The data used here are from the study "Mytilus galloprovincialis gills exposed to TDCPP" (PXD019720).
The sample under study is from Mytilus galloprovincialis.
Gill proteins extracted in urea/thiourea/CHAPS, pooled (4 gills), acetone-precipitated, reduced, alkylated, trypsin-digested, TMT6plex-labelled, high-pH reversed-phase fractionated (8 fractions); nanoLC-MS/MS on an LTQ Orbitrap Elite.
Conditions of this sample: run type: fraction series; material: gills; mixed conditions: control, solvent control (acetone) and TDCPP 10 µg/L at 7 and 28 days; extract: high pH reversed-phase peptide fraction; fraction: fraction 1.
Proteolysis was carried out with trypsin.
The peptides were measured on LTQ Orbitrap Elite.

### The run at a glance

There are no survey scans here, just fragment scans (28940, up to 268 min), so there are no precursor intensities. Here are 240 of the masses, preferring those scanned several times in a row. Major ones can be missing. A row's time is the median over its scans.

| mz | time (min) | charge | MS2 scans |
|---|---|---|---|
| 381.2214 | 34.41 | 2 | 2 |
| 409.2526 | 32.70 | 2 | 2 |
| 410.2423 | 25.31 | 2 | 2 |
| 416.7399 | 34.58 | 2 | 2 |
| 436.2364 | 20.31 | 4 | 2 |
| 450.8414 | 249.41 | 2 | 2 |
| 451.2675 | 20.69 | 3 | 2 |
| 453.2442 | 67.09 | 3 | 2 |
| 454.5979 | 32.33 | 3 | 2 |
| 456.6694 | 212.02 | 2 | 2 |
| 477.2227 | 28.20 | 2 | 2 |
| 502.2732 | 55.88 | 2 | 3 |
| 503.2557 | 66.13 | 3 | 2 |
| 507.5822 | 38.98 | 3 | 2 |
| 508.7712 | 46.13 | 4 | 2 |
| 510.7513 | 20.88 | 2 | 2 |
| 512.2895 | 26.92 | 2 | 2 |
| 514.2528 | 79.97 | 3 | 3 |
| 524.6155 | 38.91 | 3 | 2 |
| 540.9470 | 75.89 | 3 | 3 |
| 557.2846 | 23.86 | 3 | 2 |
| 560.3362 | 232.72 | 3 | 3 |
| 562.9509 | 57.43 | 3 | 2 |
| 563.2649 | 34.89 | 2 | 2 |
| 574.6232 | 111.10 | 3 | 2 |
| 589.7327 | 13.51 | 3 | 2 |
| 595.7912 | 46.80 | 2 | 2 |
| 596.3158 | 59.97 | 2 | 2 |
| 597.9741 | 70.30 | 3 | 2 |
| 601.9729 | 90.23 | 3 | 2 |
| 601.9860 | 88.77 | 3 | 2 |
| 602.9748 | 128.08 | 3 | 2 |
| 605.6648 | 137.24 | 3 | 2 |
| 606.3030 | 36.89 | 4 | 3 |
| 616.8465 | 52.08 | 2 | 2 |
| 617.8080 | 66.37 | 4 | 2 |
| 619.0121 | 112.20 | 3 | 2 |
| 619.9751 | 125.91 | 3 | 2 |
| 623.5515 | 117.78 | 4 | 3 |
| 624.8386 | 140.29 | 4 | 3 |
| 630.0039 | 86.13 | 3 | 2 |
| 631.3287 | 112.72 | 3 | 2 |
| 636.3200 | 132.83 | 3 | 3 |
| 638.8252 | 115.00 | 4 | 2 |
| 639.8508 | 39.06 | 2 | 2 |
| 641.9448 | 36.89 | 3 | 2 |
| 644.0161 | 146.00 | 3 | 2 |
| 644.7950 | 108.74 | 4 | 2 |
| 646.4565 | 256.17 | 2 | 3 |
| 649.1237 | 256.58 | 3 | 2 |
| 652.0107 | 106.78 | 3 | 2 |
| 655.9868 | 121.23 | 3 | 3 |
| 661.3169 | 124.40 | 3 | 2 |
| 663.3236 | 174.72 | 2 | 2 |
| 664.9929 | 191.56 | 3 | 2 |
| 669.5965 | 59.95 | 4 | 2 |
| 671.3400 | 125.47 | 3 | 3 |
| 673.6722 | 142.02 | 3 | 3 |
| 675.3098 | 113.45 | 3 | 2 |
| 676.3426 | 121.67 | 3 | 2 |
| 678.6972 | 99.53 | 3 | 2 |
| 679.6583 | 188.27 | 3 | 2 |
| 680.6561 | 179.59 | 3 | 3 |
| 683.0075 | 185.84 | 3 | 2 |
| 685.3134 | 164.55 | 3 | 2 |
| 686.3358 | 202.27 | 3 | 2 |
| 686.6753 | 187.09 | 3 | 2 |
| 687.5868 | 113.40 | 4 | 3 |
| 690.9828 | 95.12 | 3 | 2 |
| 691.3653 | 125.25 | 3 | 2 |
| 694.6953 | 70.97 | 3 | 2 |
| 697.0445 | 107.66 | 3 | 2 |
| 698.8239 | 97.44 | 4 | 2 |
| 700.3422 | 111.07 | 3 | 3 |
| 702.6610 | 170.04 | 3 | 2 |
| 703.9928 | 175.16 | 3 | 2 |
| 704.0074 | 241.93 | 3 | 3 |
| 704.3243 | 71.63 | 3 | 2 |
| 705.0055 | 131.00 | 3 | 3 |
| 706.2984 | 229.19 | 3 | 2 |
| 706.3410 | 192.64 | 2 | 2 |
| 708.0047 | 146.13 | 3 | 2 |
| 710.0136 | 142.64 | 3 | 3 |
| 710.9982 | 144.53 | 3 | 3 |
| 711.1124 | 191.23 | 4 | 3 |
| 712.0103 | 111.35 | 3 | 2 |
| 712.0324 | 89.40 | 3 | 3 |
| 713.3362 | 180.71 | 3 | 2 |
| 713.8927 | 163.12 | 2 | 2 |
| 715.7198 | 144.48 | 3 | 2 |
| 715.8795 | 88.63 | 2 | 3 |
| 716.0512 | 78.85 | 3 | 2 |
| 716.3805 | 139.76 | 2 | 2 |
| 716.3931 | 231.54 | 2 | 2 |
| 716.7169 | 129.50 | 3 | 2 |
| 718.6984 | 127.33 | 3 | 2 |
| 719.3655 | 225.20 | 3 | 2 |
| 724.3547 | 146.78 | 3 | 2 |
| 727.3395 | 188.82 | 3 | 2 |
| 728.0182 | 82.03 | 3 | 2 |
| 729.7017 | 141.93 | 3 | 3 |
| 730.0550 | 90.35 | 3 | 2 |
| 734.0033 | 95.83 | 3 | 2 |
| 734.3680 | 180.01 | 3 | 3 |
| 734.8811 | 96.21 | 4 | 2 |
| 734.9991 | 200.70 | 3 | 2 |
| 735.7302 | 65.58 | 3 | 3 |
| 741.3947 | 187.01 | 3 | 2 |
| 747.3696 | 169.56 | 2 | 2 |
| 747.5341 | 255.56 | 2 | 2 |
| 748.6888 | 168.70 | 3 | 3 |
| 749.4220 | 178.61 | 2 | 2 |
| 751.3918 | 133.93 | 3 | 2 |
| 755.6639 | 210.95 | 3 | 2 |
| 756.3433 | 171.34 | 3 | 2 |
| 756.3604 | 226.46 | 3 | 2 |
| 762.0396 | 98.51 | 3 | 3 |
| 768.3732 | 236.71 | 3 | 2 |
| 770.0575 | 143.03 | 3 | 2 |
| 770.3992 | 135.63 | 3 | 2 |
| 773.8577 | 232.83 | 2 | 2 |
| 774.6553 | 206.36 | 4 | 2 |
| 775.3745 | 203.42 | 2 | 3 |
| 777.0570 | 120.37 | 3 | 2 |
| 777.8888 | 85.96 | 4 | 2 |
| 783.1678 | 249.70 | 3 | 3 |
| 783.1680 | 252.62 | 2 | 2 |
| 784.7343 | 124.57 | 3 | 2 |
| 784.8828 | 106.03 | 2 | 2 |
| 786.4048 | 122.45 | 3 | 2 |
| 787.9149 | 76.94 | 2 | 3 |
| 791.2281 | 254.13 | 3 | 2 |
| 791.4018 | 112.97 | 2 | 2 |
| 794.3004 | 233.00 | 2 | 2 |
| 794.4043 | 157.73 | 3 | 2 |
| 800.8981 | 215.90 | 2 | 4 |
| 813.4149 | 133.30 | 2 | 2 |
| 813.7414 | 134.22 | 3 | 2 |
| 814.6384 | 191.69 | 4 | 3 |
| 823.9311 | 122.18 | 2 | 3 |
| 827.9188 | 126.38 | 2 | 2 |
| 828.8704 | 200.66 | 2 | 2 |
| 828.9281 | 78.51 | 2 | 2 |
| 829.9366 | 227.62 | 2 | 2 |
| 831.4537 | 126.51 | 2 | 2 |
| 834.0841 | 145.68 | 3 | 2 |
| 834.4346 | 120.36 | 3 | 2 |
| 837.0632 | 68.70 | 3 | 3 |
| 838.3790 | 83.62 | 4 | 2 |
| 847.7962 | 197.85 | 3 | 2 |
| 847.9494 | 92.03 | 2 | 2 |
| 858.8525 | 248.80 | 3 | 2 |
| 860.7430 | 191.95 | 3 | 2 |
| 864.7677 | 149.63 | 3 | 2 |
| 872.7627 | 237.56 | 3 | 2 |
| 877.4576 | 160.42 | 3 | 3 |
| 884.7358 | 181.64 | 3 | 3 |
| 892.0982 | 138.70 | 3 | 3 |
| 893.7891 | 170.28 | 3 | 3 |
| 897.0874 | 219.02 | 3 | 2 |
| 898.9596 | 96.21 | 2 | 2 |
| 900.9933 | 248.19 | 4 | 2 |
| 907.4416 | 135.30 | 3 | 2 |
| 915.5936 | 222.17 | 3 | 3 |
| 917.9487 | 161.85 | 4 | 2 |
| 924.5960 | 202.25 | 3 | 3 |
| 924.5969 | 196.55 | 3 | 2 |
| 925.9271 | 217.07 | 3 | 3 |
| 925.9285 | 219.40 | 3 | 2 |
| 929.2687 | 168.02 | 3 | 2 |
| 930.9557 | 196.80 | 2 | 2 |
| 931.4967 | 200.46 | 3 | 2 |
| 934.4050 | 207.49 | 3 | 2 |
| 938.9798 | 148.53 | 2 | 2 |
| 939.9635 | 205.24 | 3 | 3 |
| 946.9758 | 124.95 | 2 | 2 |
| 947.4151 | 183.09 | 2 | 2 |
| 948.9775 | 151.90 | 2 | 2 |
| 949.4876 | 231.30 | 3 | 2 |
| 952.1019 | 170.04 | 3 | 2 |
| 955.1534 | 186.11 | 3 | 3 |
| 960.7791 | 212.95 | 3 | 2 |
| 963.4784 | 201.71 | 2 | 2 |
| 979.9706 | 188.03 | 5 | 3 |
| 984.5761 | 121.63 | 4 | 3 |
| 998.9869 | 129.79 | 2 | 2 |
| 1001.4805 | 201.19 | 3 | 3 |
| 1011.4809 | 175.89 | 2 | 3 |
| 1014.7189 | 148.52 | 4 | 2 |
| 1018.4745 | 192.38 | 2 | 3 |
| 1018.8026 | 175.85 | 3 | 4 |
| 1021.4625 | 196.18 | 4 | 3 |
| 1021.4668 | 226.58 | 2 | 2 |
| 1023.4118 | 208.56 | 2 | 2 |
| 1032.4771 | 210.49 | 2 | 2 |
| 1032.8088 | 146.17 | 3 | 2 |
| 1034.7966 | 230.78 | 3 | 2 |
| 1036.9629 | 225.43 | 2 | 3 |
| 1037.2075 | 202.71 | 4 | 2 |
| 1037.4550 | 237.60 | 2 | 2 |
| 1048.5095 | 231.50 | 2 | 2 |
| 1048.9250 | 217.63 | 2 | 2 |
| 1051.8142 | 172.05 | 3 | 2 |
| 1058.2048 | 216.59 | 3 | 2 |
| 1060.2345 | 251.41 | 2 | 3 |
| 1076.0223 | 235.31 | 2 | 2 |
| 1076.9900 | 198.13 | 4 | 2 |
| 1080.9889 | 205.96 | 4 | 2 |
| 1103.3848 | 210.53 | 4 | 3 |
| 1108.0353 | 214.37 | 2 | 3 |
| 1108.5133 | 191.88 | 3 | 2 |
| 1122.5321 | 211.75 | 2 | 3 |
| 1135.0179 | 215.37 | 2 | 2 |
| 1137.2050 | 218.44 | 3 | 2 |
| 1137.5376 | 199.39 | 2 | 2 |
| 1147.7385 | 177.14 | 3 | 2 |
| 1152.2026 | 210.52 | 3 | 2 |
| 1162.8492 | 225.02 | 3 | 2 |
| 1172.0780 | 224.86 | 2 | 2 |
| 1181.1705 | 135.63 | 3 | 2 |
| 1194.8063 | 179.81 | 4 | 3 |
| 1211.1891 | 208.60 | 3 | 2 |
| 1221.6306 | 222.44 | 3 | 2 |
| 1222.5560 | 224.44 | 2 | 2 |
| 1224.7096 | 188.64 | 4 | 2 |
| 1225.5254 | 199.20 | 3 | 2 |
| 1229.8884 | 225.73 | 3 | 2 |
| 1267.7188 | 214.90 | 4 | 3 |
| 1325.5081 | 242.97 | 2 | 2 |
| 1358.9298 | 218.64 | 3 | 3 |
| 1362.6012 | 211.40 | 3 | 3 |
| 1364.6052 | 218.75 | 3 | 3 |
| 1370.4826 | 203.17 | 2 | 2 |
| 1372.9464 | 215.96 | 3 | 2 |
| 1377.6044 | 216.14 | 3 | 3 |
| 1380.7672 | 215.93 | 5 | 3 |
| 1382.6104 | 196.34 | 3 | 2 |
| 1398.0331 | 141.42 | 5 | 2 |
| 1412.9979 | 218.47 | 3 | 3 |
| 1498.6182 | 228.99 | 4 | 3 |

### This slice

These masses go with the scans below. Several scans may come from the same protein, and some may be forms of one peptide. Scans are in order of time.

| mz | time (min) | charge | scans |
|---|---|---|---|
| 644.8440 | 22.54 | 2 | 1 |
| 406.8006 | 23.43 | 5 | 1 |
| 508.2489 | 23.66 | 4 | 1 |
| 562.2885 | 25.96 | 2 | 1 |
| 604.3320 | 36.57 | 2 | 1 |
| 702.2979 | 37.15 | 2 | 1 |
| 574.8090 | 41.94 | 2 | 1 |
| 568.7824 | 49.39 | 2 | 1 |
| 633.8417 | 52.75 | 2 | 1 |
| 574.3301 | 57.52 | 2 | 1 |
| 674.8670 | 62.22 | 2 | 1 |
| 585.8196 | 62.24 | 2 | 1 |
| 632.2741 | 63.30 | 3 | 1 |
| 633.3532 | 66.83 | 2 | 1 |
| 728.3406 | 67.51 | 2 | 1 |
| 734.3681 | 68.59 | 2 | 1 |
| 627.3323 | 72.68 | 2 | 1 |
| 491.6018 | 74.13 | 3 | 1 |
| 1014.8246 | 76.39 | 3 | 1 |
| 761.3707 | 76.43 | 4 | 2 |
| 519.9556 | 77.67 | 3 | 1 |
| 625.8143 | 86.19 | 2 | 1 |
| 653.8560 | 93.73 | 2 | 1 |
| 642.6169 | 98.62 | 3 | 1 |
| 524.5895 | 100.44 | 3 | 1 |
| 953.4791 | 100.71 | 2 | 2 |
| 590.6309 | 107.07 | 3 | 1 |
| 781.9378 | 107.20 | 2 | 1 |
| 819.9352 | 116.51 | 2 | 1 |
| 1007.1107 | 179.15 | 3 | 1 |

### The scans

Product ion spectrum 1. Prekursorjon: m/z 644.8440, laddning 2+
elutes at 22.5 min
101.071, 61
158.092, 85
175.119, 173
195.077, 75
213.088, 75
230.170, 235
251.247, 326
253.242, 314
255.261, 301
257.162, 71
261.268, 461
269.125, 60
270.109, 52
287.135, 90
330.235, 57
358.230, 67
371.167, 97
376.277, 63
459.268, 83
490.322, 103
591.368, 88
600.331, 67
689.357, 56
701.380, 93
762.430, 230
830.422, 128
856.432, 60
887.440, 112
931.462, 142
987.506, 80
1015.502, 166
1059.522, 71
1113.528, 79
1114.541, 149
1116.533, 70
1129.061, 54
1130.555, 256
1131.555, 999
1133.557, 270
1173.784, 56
Fragment ions: {"y1": 175.119, "y4": 459.268, "y6": 689.357, "y8": 931.462, "b1": 358.230, "b3": 600.331, "b4": 701.380, "b5": 830.422, "b6": 887.440, "b7": 1015.502, "y1-NH3": 158.092, "y2-NH3": 257.162, "a1": 330.235, "a7": 987.506, "immonium Q": 101.071, "cleaved tag": 230.170}
Best match: [+229.1629]-QNQTEGQVR
Posterior probability: 99%
Other candidates: none in contention

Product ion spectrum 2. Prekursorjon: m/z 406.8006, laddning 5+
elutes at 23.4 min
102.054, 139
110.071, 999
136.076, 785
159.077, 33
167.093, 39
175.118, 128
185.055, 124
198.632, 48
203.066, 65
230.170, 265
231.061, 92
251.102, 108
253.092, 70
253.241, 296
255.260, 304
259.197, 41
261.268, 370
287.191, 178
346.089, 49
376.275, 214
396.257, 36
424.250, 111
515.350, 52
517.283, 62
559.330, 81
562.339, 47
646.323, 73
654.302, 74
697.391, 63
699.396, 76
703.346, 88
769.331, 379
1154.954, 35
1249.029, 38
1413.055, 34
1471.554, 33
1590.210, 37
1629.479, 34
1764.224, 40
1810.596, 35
Fragment ions: {"y1": 175.118, "b1": 287.191, "b2": 424.250, "b4": 654.302, "b5": 769.331, "y2-NH3": 515.350, "a1": 259.197, "a2": 396.257, "internal DD-CO": 203.066, "internal DD": 231.061, "internal HD": 253.092, "internal DDD": 346.089, "immonium E": 102.054, "immonium H": 110.071, "immonium Y": 136.076, "cleaved tag": 230.170}
Best match: [+229.1629]-GHDDDYEDHGQK[+229.1629]R
Posterior probability: 90%
Other candidates: none in contention

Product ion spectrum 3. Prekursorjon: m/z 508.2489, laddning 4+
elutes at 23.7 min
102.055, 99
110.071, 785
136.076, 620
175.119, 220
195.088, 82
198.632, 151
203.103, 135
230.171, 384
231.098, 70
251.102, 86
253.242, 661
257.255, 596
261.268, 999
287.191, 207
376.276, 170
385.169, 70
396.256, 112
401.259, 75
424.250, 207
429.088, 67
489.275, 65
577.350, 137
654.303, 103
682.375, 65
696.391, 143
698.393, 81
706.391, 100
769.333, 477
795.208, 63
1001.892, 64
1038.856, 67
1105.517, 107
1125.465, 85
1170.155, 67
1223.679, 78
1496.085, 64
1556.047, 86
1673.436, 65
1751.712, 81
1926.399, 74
Same neutral mass as scan 2, in a different charge state and at about the same time. The peaks in common include that scan's b1, b2, b4, b5 and y1.
Fragment ions: {"y1": 175.119, "b1": 287.191, "b2": 424.250, "b4": 654.303, "b5": 769.333, "b5++": 385.169, "a2": 396.256, "immonium E": 102.055, "immonium H": 110.071, "immonium Y": 136.076, "cleaved tag": 230.171}
Best match: [+229.1629]-GHDDDYEDHGQK[+229.1629]R
Posterior probability: 90%
Other candidates: none in contention

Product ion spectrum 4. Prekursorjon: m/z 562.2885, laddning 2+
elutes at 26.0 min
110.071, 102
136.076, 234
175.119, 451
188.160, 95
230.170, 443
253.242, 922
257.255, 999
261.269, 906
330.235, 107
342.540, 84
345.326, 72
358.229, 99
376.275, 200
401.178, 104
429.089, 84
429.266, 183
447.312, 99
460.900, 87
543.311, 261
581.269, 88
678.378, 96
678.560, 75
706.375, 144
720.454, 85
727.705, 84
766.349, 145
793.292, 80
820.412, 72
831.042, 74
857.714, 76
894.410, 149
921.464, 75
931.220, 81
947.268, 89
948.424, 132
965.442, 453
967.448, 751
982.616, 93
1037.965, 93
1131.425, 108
Fragment ions: {"y1": 175.119, "y4": 581.269, "y6": 766.349, "b1": 358.229, "b2": 429.266, "b3": 543.311, "b4": 706.375, "b5": 820.412, "y3-NH3": 401.178, "a1": 330.235, "a4": 678.378, "immonium Y": 136.076, "cleaved tag": 230.170}
Best match: [+229.1629]-QANYNER
Posterior probability: 99%
Other candidates: none in contention

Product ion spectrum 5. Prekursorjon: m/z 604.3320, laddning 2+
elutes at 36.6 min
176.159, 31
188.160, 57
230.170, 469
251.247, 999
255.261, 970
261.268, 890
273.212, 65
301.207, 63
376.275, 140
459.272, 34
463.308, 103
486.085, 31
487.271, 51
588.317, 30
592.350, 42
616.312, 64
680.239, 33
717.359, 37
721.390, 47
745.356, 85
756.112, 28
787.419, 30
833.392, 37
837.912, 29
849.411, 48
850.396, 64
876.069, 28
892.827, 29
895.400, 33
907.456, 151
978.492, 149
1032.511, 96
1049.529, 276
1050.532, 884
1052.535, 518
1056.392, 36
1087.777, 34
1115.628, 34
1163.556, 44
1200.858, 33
Fragment ions: {"y1": 376.275, "y2": 463.308, "y3": 592.350, "y4": 721.390, "y6": 907.456, "b1": 301.207, "b3": 487.271, "b4": 616.312, "b5": 745.356, "a1": 273.212, "a3": 459.272, "a4": 588.317, "a5": 717.359, "cleaved tag": 230.170}
Best match: [+229.1629]-AGEEESK[+229.1629]
Posterior probability: 90%
Other candidates: none in contention

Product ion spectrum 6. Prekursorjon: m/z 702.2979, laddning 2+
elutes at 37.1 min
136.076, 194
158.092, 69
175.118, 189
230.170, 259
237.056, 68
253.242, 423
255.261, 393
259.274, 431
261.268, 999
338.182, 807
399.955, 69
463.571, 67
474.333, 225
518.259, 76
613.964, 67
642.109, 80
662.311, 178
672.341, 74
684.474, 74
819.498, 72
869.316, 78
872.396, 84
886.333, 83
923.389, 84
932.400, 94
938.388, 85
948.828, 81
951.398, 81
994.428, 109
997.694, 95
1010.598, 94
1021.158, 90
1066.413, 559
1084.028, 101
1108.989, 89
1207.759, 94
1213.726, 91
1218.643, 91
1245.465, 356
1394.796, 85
Fragment ions: {"y1": 175.118, "y2": 338.182, "y7": 886.333, "b3": 518.259, "b5": 662.311, "b8": 1066.413, "y1-NH3": 158.092, "y7-NH3": 869.316, "immonium Y": 136.076, "cleaved tag": 230.170}
Best match: [+229.1629]-GAC[+57.0215]SGC[+57.0215]EDYR
Posterior probability: 99%
Other candidates: none in contention

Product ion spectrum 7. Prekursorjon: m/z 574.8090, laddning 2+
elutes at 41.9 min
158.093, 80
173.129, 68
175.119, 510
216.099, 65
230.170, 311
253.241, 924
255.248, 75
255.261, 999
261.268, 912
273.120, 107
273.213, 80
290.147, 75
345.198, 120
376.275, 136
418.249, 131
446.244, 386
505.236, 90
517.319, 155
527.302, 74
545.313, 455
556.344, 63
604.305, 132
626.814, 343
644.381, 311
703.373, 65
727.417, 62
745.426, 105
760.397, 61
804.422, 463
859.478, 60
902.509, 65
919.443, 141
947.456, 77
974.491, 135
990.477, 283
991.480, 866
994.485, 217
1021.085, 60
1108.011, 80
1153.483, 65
Fragment ions: {"y1": 175.119, "y2": 290.147, "y4": 505.236, "y5": 604.305, "y6": 703.373, "y7": 804.422, "b1": 345.198, "b2": 446.244, "b3": 545.313, "b4": 644.381, "b5": 745.426, "b6": 859.478, "b7": 974.491, "y1-NH3": 158.093, "y2-NH3": 273.120, "b3-H2O": 527.302, "b5-H2O": 727.417, "a2": 418.249, "a3": 517.319, "cleaved tag": 230.170}
Best match: [+229.1629]-DTVVTNDR
Posterior probability: 99%
Other candidates: none in contention

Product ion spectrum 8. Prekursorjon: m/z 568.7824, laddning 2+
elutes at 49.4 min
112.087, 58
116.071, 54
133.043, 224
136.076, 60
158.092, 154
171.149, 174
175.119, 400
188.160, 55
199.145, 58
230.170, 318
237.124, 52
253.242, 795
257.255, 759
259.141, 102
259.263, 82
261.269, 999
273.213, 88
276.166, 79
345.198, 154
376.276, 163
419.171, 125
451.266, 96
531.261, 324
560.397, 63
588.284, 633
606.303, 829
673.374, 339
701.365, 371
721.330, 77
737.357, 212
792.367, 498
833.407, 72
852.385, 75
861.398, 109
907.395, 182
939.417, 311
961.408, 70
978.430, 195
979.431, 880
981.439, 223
Fragment ions: {"y1": 175.119, "y2": 276.166, "y5": 606.303, "y6": 721.330, "y7": 792.367, "b1": 345.198, "b3": 531.261, "b4": 588.284, "b5": 701.365, "b6": 861.398, "y1-NH3": 158.092, "y2-NH3": 259.141, "y3-NH3": 419.171, "a5": 673.374, "a6": 833.407, "immonium R-NH3": 112.087, "immonium C(cam)": 133.043, "cleaved tag": 230.170}
Best match: [+229.1629]-DADGLC[+57.0215]TR
Posterior probability: 99%
Other candidates: none in contention

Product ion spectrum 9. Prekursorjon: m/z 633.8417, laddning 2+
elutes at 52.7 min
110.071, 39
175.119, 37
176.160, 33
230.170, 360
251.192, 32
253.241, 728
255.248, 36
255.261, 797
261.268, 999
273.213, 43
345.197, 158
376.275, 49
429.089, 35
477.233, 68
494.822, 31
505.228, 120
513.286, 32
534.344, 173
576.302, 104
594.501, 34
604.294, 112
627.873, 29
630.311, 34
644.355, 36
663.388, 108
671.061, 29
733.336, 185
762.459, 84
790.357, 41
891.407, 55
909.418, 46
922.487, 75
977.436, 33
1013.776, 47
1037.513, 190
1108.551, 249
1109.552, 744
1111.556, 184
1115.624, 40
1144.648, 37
Fragment ions: {"y1": 376.275, "y3": 534.344, "y4": 663.388, "y5": 762.459, "y6": 922.487, "b1": 345.197, "b2": 505.228, "b3": 604.294, "b4": 733.336, "b5": 790.357, "b6": 891.407, "a2": 477.233, "a3": 576.302, "cleaved tag": 230.170}
Best match: [+229.1629]-DC[+57.0215]VEGTK[+229.1629]
Posterior probability: 99%
Other candidates: none in contention

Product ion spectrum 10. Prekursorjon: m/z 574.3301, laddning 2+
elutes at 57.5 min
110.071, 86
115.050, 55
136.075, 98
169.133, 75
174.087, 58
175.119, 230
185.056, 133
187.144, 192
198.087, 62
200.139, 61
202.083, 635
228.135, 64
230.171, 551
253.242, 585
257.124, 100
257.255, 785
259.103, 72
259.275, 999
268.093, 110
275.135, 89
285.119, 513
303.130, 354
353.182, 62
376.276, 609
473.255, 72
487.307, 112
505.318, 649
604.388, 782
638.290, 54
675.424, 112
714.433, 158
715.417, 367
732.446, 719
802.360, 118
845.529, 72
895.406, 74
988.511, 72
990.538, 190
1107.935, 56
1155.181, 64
Fragment ions: {"y1": 376.276, "y2": 505.318, "y3": 604.388, "y4": 732.446, "y5": 845.529, "b2": 202.083, "b3": 303.130, "y2-H2O": 487.307, "y4-H2O": 714.433, "y4-NH3": 715.417, "b2-NH3": 185.056, "b3-H2O": 285.119, "a2": 174.087, "a3": 275.135, "internal QV-CO": 200.139, "internal QV": 228.135, "cleaved tag": 230.171}
Best match: SNTIQVEK[+229.1629]
Posterior probability: 99%
Other candidates: none in contention

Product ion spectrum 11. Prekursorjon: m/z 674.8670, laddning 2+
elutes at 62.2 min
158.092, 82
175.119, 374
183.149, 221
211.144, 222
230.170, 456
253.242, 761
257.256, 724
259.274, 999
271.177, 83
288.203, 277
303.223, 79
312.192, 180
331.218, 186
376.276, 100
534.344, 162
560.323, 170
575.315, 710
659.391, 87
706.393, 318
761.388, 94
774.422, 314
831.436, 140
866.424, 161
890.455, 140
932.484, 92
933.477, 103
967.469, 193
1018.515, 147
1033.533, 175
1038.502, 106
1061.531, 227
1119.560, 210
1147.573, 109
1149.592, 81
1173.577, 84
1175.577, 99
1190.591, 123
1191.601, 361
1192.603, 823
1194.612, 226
Fragment ions: {"y1": 175.119, "y2": 288.203, "y5": 575.315, "y8": 890.455, "y9": 1018.515, "b1": 331.218, "b3": 560.323, "b4": 659.391, "b5": 774.422, "b6": 831.436, "b7": 932.484, "b8": 1061.531, "y1-NH3": 158.092, "y2-NH3": 271.177, "a1": 303.223, "a8": 1033.533, "cleaved tag": 230.170}
Best match: [+229.1629]-TQTVDGTEIR
Posterior probability: 99%
Other candidates: none in contention

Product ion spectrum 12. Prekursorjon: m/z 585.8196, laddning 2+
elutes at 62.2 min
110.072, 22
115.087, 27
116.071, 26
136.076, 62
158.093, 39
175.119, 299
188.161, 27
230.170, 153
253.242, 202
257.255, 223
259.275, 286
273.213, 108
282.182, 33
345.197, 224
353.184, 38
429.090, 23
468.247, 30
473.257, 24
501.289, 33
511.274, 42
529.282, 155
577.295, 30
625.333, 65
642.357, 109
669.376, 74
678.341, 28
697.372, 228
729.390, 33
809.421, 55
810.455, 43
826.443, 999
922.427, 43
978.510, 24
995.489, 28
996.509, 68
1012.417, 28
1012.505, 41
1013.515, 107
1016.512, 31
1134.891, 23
Fragment ions: {"y1": 175.119, "y6": 642.357, "y7": 729.390, "y8": 826.443, "b1": 345.197, "b3": 529.282, "b5": 697.372, "b6": 810.455, "y1-NH3": 158.093, "y6-NH3": 625.333, "y8-NH3": 809.421, "b3-H2O": 511.274, "b8-H2O": 978.510, "a3": 501.289, "a5": 669.376, "internal PAL": 282.182, "internal PSPA": 353.184, "internal PALAD": 468.247, "cleaved tag": 230.170}
Best match: [+229.1629]-DPSPALADR
Posterior probability: 99%
Other candidates: none in contention

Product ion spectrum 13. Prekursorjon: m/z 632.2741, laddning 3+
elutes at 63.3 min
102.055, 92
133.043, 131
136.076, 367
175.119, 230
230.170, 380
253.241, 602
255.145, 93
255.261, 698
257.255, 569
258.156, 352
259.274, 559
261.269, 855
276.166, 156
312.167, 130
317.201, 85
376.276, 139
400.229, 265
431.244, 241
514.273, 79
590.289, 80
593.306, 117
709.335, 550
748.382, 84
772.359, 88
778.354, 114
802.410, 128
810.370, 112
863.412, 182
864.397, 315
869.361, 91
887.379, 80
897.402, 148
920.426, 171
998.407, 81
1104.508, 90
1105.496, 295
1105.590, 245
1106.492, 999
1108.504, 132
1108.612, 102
Fragment ions: {"y1": 175.119, "y2": 276.166, "y5": 590.289, "y7": 810.370, "y8": 897.402, "b1": 317.201, "b2": 431.244, "b4": 709.335, "b5": 869.361, "b6": 998.407, "y2-H2O": 258.156, "immonium E": 102.055, "immonium C(cam)": 133.043, "immonium Y": 136.076, "cleaved tag": 230.170}
Best match: [+229.1629]-SNYDC[+57.0215]ESGYQADTR
Posterior probability: 99%
Other candidates: none in contention
Looks chimeric with: [+229.1629]-FDEEGGPQR, charge 2, m/z 632.31; its peaks: y3 400.229, y5 514.273, y7 772.359, b6 864.397, y8 887.379

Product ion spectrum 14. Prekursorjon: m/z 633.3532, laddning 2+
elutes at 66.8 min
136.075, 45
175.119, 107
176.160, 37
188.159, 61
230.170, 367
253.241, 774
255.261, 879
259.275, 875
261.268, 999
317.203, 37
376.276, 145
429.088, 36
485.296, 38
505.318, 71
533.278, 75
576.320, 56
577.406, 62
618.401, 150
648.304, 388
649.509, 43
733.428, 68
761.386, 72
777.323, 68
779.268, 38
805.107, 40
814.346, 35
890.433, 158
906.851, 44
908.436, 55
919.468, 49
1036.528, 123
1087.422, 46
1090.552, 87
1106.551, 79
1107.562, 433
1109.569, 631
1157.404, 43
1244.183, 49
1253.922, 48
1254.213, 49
Fragment ions: {"y1": 376.276, "y2": 505.318, "y3": 618.401, "y4": 733.428, "b1": 317.203, "b3": 533.278, "b4": 648.304, "b5": 761.386, "b6": 890.433, "cleaved tag": 230.170}
Best match: [+229.1629]-STDDIEK[+229.1629]
Posterior probability: 98%
Other candidates: none in contention

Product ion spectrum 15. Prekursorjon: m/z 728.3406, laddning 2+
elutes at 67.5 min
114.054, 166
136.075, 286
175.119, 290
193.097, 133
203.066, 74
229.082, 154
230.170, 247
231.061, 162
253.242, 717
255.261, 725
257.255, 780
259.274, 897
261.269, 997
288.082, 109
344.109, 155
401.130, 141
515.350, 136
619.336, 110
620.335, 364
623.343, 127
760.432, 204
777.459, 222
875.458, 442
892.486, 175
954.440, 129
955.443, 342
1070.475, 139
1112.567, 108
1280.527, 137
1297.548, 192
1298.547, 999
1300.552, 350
Fragment ions: {"y1": 175.119, "y5": 777.459, "y6": 892.486, "y8": 1112.567, "b1": 114.054, "b2": 229.082, "b3": 344.109, "b4": 401.130, "y2-NH3": 515.350, "y5-NH3": 760.432, "y6-NH3": 875.458, "internal DDG": 288.082, "immonium Y": 136.075, "cleaved tag": 230.170}
Best match: [+42.0106]-ADDGYDGGMK[+229.1629]R
Posterior probability: 99%
Other candidates: none in contention

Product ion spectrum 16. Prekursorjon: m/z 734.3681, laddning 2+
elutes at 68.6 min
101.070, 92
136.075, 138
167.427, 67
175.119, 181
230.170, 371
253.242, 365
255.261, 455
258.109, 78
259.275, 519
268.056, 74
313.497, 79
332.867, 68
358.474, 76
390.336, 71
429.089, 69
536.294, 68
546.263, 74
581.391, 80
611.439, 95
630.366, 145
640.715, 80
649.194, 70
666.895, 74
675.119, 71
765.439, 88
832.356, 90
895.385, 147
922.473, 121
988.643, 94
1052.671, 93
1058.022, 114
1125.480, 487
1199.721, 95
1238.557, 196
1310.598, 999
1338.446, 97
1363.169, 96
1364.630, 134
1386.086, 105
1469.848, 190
Fragment ions: {"y1": 175.119, "y4": 546.263, "y7": 895.385, "y9": 1125.480, "b4": 630.366, "b6": 922.473, "immonium Q": 101.070, "immonium Y": 136.075, "cleaved tag": 230.170}
Best match: [+229.1629]-ITEGYEQQDR
Posterior probability: 98%
Other candidates: none in contention

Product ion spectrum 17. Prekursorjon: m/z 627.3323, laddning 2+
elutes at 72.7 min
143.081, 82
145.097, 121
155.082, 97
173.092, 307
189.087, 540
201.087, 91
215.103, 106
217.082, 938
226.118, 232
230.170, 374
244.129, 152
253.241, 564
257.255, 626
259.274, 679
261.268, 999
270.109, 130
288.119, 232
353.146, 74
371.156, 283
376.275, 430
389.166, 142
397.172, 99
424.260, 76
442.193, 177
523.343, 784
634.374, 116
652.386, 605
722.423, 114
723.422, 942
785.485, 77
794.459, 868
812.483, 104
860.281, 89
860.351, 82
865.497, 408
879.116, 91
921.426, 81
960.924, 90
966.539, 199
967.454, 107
Fragment ions: {"y1": 376.275, "y2": 523.343, "y3": 652.386, "y4": 723.422, "y5": 794.459, "y6": 865.497, "y7": 966.539, "b2": 217.082, "b3": 288.119, "b4": 389.166, "y3-H2O": 634.374, "b3-H2O": 270.109, "b4-H2O": 371.156, "b5-H2O": 442.193, "a2": 189.087, "internal AA": 143.081, "internal AT-CO": 145.097, "internal AT-H2O": 155.082, "internal AT": 173.092, "internal EA": 201.087, "internal ATA-H2O": 226.118, "internal ATA": 244.129, "cleaved tag": 230.170}
Best match: SEATAAAEFK[+229.1629]
Posterior probability: 99%
Other candidates: none in contention

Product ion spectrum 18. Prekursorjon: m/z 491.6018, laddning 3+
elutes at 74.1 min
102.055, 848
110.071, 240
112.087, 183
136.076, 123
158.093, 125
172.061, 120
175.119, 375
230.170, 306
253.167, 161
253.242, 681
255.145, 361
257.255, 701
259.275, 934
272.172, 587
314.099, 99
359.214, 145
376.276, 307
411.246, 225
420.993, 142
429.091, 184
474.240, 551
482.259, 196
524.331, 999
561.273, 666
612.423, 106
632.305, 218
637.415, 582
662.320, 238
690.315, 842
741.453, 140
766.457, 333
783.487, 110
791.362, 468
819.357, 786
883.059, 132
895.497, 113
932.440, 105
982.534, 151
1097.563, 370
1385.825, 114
Fragment ions: {"y1": 175.119, "y2": 272.172, "y6": 783.487, "b1": 359.214, "b2": 474.240, "b3": 561.273, "b4": 690.315, "b5": 819.357, "b6": 932.440, "y1-NH3": 158.093, "y2-NH3": 255.145, "y3-NH3": 411.246, "y4-NH3": 524.331, "y5-NH3": 637.415, "y6-NH3": 766.457, "y7-NH3": 895.497, "y8-NH3": 982.534, "y9-NH3": 1097.563, "a4": 662.320, "a5": 791.362, "immonium E": 102.055, "immonium R-NH3": 112.087, "cleaved tag": 230.170}
Best match: [+229.1629]-EDSEELLRPR
Posterior probability: 99%
Other candidates: none in contention

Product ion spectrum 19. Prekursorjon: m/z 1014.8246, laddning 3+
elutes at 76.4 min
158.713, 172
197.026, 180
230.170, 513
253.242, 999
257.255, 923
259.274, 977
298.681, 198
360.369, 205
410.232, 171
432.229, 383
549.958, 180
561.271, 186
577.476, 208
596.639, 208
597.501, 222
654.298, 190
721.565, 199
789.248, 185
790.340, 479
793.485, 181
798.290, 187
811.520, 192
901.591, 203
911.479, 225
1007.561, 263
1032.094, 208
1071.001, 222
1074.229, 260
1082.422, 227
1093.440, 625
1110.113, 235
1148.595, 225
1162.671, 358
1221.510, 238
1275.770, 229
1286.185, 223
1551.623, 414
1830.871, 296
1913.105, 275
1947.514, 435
Fragment ions: {"y6": 1162.671, "y7": 1275.770, "y13++": 911.479, "b2": 432.229, "b3": 561.271, "b5": 790.340, "b8": 1093.440, "b9": 1221.510, "b13": 1551.623, "y4-NH3": 901.591, "cleaved tag": 230.170}
Best match: [+229.1629]-SDENDTSDQSGADSEIDEQGK[+229.1629]K[+229.1629]
Posterior probability: 90%
Other candidates: none in contention

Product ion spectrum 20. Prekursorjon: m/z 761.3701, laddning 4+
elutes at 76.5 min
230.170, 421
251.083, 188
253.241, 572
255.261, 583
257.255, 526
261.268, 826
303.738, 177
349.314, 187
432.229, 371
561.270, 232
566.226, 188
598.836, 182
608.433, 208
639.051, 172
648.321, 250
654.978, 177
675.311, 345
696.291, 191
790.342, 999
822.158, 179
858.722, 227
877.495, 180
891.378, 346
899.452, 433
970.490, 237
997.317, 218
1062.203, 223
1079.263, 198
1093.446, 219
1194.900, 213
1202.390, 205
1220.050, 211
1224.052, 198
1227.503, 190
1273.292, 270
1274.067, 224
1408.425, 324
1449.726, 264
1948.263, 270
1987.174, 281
The same neutral mass as scan 19, at another charge and at about the same time. Recurring here: scan 19's b2, b3, b5 and b8.
Fragment ions: {"b2": 432.229, "b3": 561.270, "b4": 675.311, "b5": 790.342, "b6": 891.378, "b8": 1093.446, "cleaved tag": 230.170}
Best match: [+229.1629]-SDENDTSDQSGADSEIDEQGK[+229.1629]K[+229.1629]
Posterior probability: 90%
Other candidates: none in contention

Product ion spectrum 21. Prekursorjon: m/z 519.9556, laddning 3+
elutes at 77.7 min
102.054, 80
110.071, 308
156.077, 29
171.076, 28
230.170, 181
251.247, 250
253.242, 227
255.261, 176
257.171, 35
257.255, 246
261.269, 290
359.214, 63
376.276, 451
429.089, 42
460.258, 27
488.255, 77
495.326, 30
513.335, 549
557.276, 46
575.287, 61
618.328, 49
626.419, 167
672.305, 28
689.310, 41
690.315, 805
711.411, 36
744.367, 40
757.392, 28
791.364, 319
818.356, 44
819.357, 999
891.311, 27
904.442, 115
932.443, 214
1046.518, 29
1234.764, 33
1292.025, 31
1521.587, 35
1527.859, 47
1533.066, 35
Fragment ions: {"y1": 376.276, "y2": 513.335, "y2++": 257.171, "y3": 626.419, "b1": 359.214, "b2": 488.255, "b3": 575.287, "b4": 690.315, "b5": 819.357, "b6": 932.443, "y2-H2O": 495.326, "b3-H2O": 557.276, "b4-H2O": 672.305, "a2": 460.258, "a5": 791.364, "a6": 904.442, "immonium E": 102.054, "immonium H": 110.071, "cleaved tag": 230.170}
Best match: [+229.1629]-EESDEIIHK[+229.1629]
Posterior probability: 99%
Other candidates: none in contention

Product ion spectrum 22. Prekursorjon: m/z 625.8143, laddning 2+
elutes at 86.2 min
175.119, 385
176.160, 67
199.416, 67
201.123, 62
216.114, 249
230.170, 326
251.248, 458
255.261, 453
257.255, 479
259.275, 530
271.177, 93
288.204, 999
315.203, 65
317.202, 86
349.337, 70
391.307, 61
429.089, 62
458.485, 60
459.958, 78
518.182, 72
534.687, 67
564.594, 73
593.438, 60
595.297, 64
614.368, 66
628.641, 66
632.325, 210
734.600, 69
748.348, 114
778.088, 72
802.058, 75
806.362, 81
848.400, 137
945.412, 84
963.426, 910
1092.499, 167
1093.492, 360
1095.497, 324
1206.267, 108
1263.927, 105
Fragment ions: {"y1": 175.119, "y2": 288.204, "y6": 748.348, "b1": 317.202, "b3": 632.325, "b5": 848.400, "b6": 963.426, "y2-NH3": 271.177, "b6-H2O": 945.412, "cleaved tag": 230.170}
Best match: [+229.1629]-SWESEDIR
Posterior probability: 85%
Other candidates: none in contention

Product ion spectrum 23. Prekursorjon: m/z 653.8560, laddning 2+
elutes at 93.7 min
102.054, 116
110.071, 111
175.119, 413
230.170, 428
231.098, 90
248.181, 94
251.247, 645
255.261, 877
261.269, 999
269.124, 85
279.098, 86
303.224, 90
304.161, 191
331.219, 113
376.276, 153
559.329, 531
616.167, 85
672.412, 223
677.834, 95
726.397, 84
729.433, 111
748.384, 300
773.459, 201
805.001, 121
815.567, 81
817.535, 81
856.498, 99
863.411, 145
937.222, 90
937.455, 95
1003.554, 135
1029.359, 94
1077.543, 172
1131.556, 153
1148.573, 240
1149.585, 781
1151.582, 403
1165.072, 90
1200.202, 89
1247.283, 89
Fragment ions: {"y1": 175.119, "y2": 304.161, "y6": 748.384, "y7": 863.411, "b1": 331.219, "b3": 559.329, "b4": 672.412, "b5": 773.459, "b7": 1003.554, "b6-H2O": 856.498, "a1": 303.224, "immonium E": 102.054, "cleaved tag": 230.170}
Best match: [+229.1629]-TLDLTTEER
Posterior probability: 99%
Other candidates: none in contention

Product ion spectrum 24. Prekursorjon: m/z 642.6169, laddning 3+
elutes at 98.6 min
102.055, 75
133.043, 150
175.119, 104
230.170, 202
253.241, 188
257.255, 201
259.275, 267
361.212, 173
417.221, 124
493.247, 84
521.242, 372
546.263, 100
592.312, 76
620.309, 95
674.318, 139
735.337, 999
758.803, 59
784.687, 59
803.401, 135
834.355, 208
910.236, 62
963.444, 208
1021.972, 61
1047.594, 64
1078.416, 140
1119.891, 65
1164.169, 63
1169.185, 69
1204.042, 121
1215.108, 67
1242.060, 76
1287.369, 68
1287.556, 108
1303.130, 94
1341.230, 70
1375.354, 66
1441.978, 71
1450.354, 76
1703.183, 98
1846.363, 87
Fragment ions: {"y1": 175.119, "y3": 417.221, "y4": 546.263, "y5": 674.318, "y6": 834.355, "y8": 1078.416, "b1": 361.212, "b2": 521.242, "b3": 620.309, "b4": 735.337, "b6": 963.444, "a2": 493.247, "a3": 592.312, "immonium E": 102.055, "immonium C(cam)": 133.043, "cleaved tag": 230.170}
Best match: [+229.1629]-MC[+57.0215]VDIDEC[+57.0215]QEQNR
Posterior probability: 99%
Other candidates: none in contention

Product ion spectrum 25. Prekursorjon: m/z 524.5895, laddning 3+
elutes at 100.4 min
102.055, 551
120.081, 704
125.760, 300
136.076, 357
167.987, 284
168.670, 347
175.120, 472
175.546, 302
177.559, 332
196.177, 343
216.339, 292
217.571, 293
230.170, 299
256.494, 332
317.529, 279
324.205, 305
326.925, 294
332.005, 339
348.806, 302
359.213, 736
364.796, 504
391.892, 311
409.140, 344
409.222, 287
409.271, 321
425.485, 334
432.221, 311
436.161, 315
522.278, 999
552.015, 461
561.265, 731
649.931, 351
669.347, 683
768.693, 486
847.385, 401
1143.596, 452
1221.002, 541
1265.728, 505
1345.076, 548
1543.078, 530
Fragment ions: {"y1": 175.120, "y3": 432.221, "y4": 561.265, "b1": 359.213, "b2": 522.278, "b3": 669.347, "immonium E": 102.055, "immonium F": 120.081, "immonium Y": 136.076, "cleaved tag": 230.170}
Best match: [+229.1629]-EYFENVEQER
Posterior probability: 99%
Other candidates: none in contention

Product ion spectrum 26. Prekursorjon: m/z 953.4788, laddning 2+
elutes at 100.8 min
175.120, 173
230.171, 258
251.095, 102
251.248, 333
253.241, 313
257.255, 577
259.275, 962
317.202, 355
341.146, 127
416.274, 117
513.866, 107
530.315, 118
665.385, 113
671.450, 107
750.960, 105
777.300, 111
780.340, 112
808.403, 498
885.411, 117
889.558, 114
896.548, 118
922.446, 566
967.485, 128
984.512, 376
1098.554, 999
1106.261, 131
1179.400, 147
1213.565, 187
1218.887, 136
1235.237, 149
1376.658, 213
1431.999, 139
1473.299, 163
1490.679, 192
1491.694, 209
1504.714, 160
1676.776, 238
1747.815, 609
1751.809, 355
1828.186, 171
Fragment ions: {"y1": 175.120, "y8": 984.512, "y9": 1098.554, "y11": 1376.658, "y12": 1490.679, "b1": 317.202, "b2": 416.274, "b3": 530.315, "b5": 808.403, "b6": 922.446, "b11": 1504.714, "y8-NH3": 967.485, "internal PNE": 341.146, "cleaved tag": 230.171, "y12 13C": 1491.694}
Best match: [+229.1629]-SVNYDNPNELEVQR
Posterior probability: 99%
Other candidates: none in contention

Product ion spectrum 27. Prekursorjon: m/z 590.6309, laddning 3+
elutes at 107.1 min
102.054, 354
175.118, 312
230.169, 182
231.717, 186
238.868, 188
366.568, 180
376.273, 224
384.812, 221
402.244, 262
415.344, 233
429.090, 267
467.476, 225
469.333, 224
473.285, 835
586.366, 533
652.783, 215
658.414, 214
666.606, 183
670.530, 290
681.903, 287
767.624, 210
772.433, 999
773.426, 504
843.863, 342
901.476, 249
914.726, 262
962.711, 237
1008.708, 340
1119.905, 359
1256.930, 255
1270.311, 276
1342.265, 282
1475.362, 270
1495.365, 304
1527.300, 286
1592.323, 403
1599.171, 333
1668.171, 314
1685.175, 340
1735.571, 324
Fragment ions: none
Best match: not identified

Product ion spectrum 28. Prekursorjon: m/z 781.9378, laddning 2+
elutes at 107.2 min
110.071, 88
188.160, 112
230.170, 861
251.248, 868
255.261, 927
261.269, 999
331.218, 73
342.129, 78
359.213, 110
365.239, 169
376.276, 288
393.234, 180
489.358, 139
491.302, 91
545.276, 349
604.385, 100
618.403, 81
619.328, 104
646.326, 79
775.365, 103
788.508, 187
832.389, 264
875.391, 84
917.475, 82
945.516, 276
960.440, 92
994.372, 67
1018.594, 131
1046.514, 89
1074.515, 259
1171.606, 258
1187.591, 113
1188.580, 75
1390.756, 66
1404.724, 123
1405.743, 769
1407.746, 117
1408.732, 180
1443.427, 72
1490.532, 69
Fragment ions: {"y1": 376.276, "y2": 489.358, "y3": 618.403, "y5": 788.508, "y7": 1018.594, "b1": 359.213, "b3": 545.276, "b4": 646.326, "b5": 775.365, "b6": 832.389, "b8": 1074.515, "b9": 1187.591, "a1": 331.218, "a8": 1046.514, "cleaved tag": 230.170}
Best match: [+229.1629]-EADTEGLEIK[+229.1629]
Posterior probability: 99%
Other candidates: none in contention

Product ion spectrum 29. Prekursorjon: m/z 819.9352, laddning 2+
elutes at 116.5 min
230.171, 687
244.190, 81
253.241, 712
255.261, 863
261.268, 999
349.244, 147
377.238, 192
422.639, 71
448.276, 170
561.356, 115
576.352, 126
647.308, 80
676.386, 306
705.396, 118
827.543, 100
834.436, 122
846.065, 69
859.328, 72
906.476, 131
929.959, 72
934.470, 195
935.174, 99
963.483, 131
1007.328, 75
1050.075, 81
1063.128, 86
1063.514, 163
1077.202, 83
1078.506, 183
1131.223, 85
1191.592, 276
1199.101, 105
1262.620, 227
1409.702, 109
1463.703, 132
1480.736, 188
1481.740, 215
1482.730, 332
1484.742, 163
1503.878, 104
Fragment ions: {"y3": 576.352, "y4": 705.396, "y5": 834.436, "y6": 963.483, "y7": 1078.506, "y8": 1191.592, "y9": 1262.620, "b1": 377.238, "b2": 448.276, "b3": 561.356, "b4": 676.386, "b6": 934.470, "b7": 1063.514, "a1": 349.244, "a6": 906.476, "cleaved tag": 230.171}
Best match: [+229.1629]-FAIDEEEK[+229.1629]AE
Posterior probability: 99%
Other candidates: none in contention

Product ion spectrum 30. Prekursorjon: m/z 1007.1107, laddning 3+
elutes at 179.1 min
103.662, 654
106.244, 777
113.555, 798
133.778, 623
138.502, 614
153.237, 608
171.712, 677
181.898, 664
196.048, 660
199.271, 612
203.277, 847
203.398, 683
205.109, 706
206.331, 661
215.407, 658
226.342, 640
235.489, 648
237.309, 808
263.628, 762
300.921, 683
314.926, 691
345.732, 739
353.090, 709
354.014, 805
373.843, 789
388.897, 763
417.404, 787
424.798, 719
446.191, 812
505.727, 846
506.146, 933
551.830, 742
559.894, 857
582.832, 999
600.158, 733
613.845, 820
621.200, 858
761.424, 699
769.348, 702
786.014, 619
Fragment ions: none
Best match: unidentified

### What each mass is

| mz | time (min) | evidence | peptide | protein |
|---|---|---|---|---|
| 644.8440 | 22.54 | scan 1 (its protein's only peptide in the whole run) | [+229.1629]-QNQTEGQVR | Bifunctional polynucleotide phosphatase/kinase (A0A8B6GZQ1) (rests on one peptide) |
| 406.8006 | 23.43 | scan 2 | [+229.1629]-GHDDDYEDHGQK[+229.1629]R | Heterogeneous nuclear ribonucleoprotein K (A0A8B6C7D8) |
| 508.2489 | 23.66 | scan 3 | [+229.1629]-GHDDDYEDHGQK[+229.1629]R | Heterogeneous nuclear ribonucleoprotein K (A0A8B6C7D8) |
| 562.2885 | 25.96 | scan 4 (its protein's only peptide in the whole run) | [+229.1629]-QANYNER | non-specific serine/threonine protein kinase (A0A8B6GG98) (rests on one peptide) |
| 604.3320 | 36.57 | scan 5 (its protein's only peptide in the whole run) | [+229.1629]-AGEEESK[+229.1629] | Cortactin (A0A8B6BP95) (rests on one peptide) |
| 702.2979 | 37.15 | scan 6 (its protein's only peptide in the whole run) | [+229.1629]-GAC[+57.0215]SGC[+57.0215]EDYR | Uncharacterized protein (A0A8B6DRK1) (rests on one peptide) |
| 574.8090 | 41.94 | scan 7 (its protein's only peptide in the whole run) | [+229.1629]-DTVVTNDR | alpha-L-fucosidase (A0A8B6GG04) (rests on one peptide) |
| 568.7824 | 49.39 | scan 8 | [+229.1629]-DADGLC[+57.0215]TR | Tyrosine-protein kinase (A0A8B6C3T8) |
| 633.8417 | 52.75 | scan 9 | [+229.1629]-DC[+57.0215]VEGTK[+229.1629] | Dynein heavy chain, axonemal (A0A8B6GIW3) |
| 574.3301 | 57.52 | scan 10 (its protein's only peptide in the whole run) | SNTIQVEK[+229.1629] | Large ribosomal subunit protein uL6 (A0A8B6D5A0) (rests on one peptide) |
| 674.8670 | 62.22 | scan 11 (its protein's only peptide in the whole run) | [+229.1629]-TQTVDGTEIR | Ciliogenesis-associated TTC17-interacting protein (A0A8B6ELN6) (rests on one peptide) |
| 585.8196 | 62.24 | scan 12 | [+229.1629]-DPSPALADR | Aubergine (A0A8B6G8F3) |
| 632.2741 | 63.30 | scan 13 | [+229.1629]-SNYDC[+57.0215]ESGYQADTR | Fibulin-1 (A0A8B6GX54) |
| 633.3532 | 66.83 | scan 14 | [+229.1629]-STDDIEK[+229.1629] | VWFA domain-containing protein (A0A8B6BZC7) |
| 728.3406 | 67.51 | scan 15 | [+42.0106]-ADDGYDGGMK[+229.1629]R | Heterogeneous nuclear ribonucleoprotein K (A0A8B6C7D8) |
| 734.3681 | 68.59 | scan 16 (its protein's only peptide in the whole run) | [+229.1629]-ITEGYEQQDR | CARD domain-containing protein (A0A8B6H7U0) (rests on one peptide) |
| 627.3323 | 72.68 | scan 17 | SEATAAAEFK[+229.1629] | phosphoenolpyruvate carboxykinase (GTP) (A0A8B6CG53) |
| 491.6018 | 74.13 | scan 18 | [+229.1629]-EDSEELLRPR | Tyrosine-protein kinase (A0A8B6C3T8) |
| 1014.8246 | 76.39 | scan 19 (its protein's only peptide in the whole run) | [+229.1629]-SDENDTSDQSGADSEIDEQGK[+229.1629]K[+229.1629] | LIM domain-binding protein 3 (A0A8B6DNG4) (rests on one peptide) |
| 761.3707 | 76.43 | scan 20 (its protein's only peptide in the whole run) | [+229.1629]-SDENDTSDQSGADSEIDEQGK[+229.1629]K[+229.1629] | LIM domain-binding protein 3 (A0A8B6DNG4) (rests on one peptide) |
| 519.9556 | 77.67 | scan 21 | [+229.1629]-EESDEIIHK[+229.1629] | phosphoenolpyruvate carboxykinase (GTP) (A0A8B6CG53) |
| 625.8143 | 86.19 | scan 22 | [+229.1629]-SWESEDIR | VWFA domain-containing protein (A0A8B6BZC7) |
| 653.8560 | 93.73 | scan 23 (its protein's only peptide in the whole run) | [+229.1629]-TLDLTTEER | Neurexin (A0A8B6DK71) (rests on one peptide) |
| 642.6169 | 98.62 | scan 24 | [+229.1629]-MC[+57.0215]VDIDEC[+57.0215]QEQNR | Fibulin-1 (A0A8B6GX54) |
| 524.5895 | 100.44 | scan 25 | [+229.1629]-EYFENVEQER | Dynein heavy chain, axonemal (A0A8B6GIW3) |
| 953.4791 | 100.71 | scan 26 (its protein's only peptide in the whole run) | [+229.1629]-SVNYDNPNELEVQR | Death domain-containing protein (A0A8B6HS78) (rests on one peptide) |
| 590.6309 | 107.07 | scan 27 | unlabelled | - |
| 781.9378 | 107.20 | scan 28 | [+229.1629]-EADTEGLEIK[+229.1629] | Dynein heavy chain, axonemal (A0A8B6GIW3) |
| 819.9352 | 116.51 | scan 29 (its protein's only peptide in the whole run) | [+229.1629]-FAIDEEEK[+229.1629]AE | Troponin I (A0A8B6HST1) (rests on one peptide) |
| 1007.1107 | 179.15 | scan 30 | unlabelled | - |

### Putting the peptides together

- Scans 2, 3 and 15: 2 peptides of Heterogeneous nuclear ribonucleoprotein K (MGAL_10B008791, A0A8B6C7D8). These scans cover residues 2-25 of its 491 residues.
- Scans 8 and 18: 2 peptides of Tyrosine-protein kinase (MGAL_10B051733, A0A8B6C3T8). These scans cover residues 91-100 and 160-167 of its 451 residues.
- Scans 9, 25 and 28: 3 peptides of Dynein heavy chain, axonemal (MGAL_10B085379, A0A8B6GIW3). These scans cover residues 630-639, 779-788 and 891-897 of its 1549 residues.
- Scans 13 and 24: 2 peptides of Fibulin-1 (MGAL_10B031799, A0A8B6GX54). These scans cover residues 448-461 and 546-558 of its 814 residues.
- Scans 14 and 22: 2 peptides of VWFA domain-containing protein (MGAL_10B018349, A0A8B6BZC7). These scans cover residues 217-223 and 705-712 of its 1205 residues.
- Scans 17 and 21: 2 peptides of phosphoenolpyruvate carboxykinase (GTP) (MGAL_10B018446, A0A8B6CG53). These scans cover residues 72-80 and 485-494 of its 646 residues.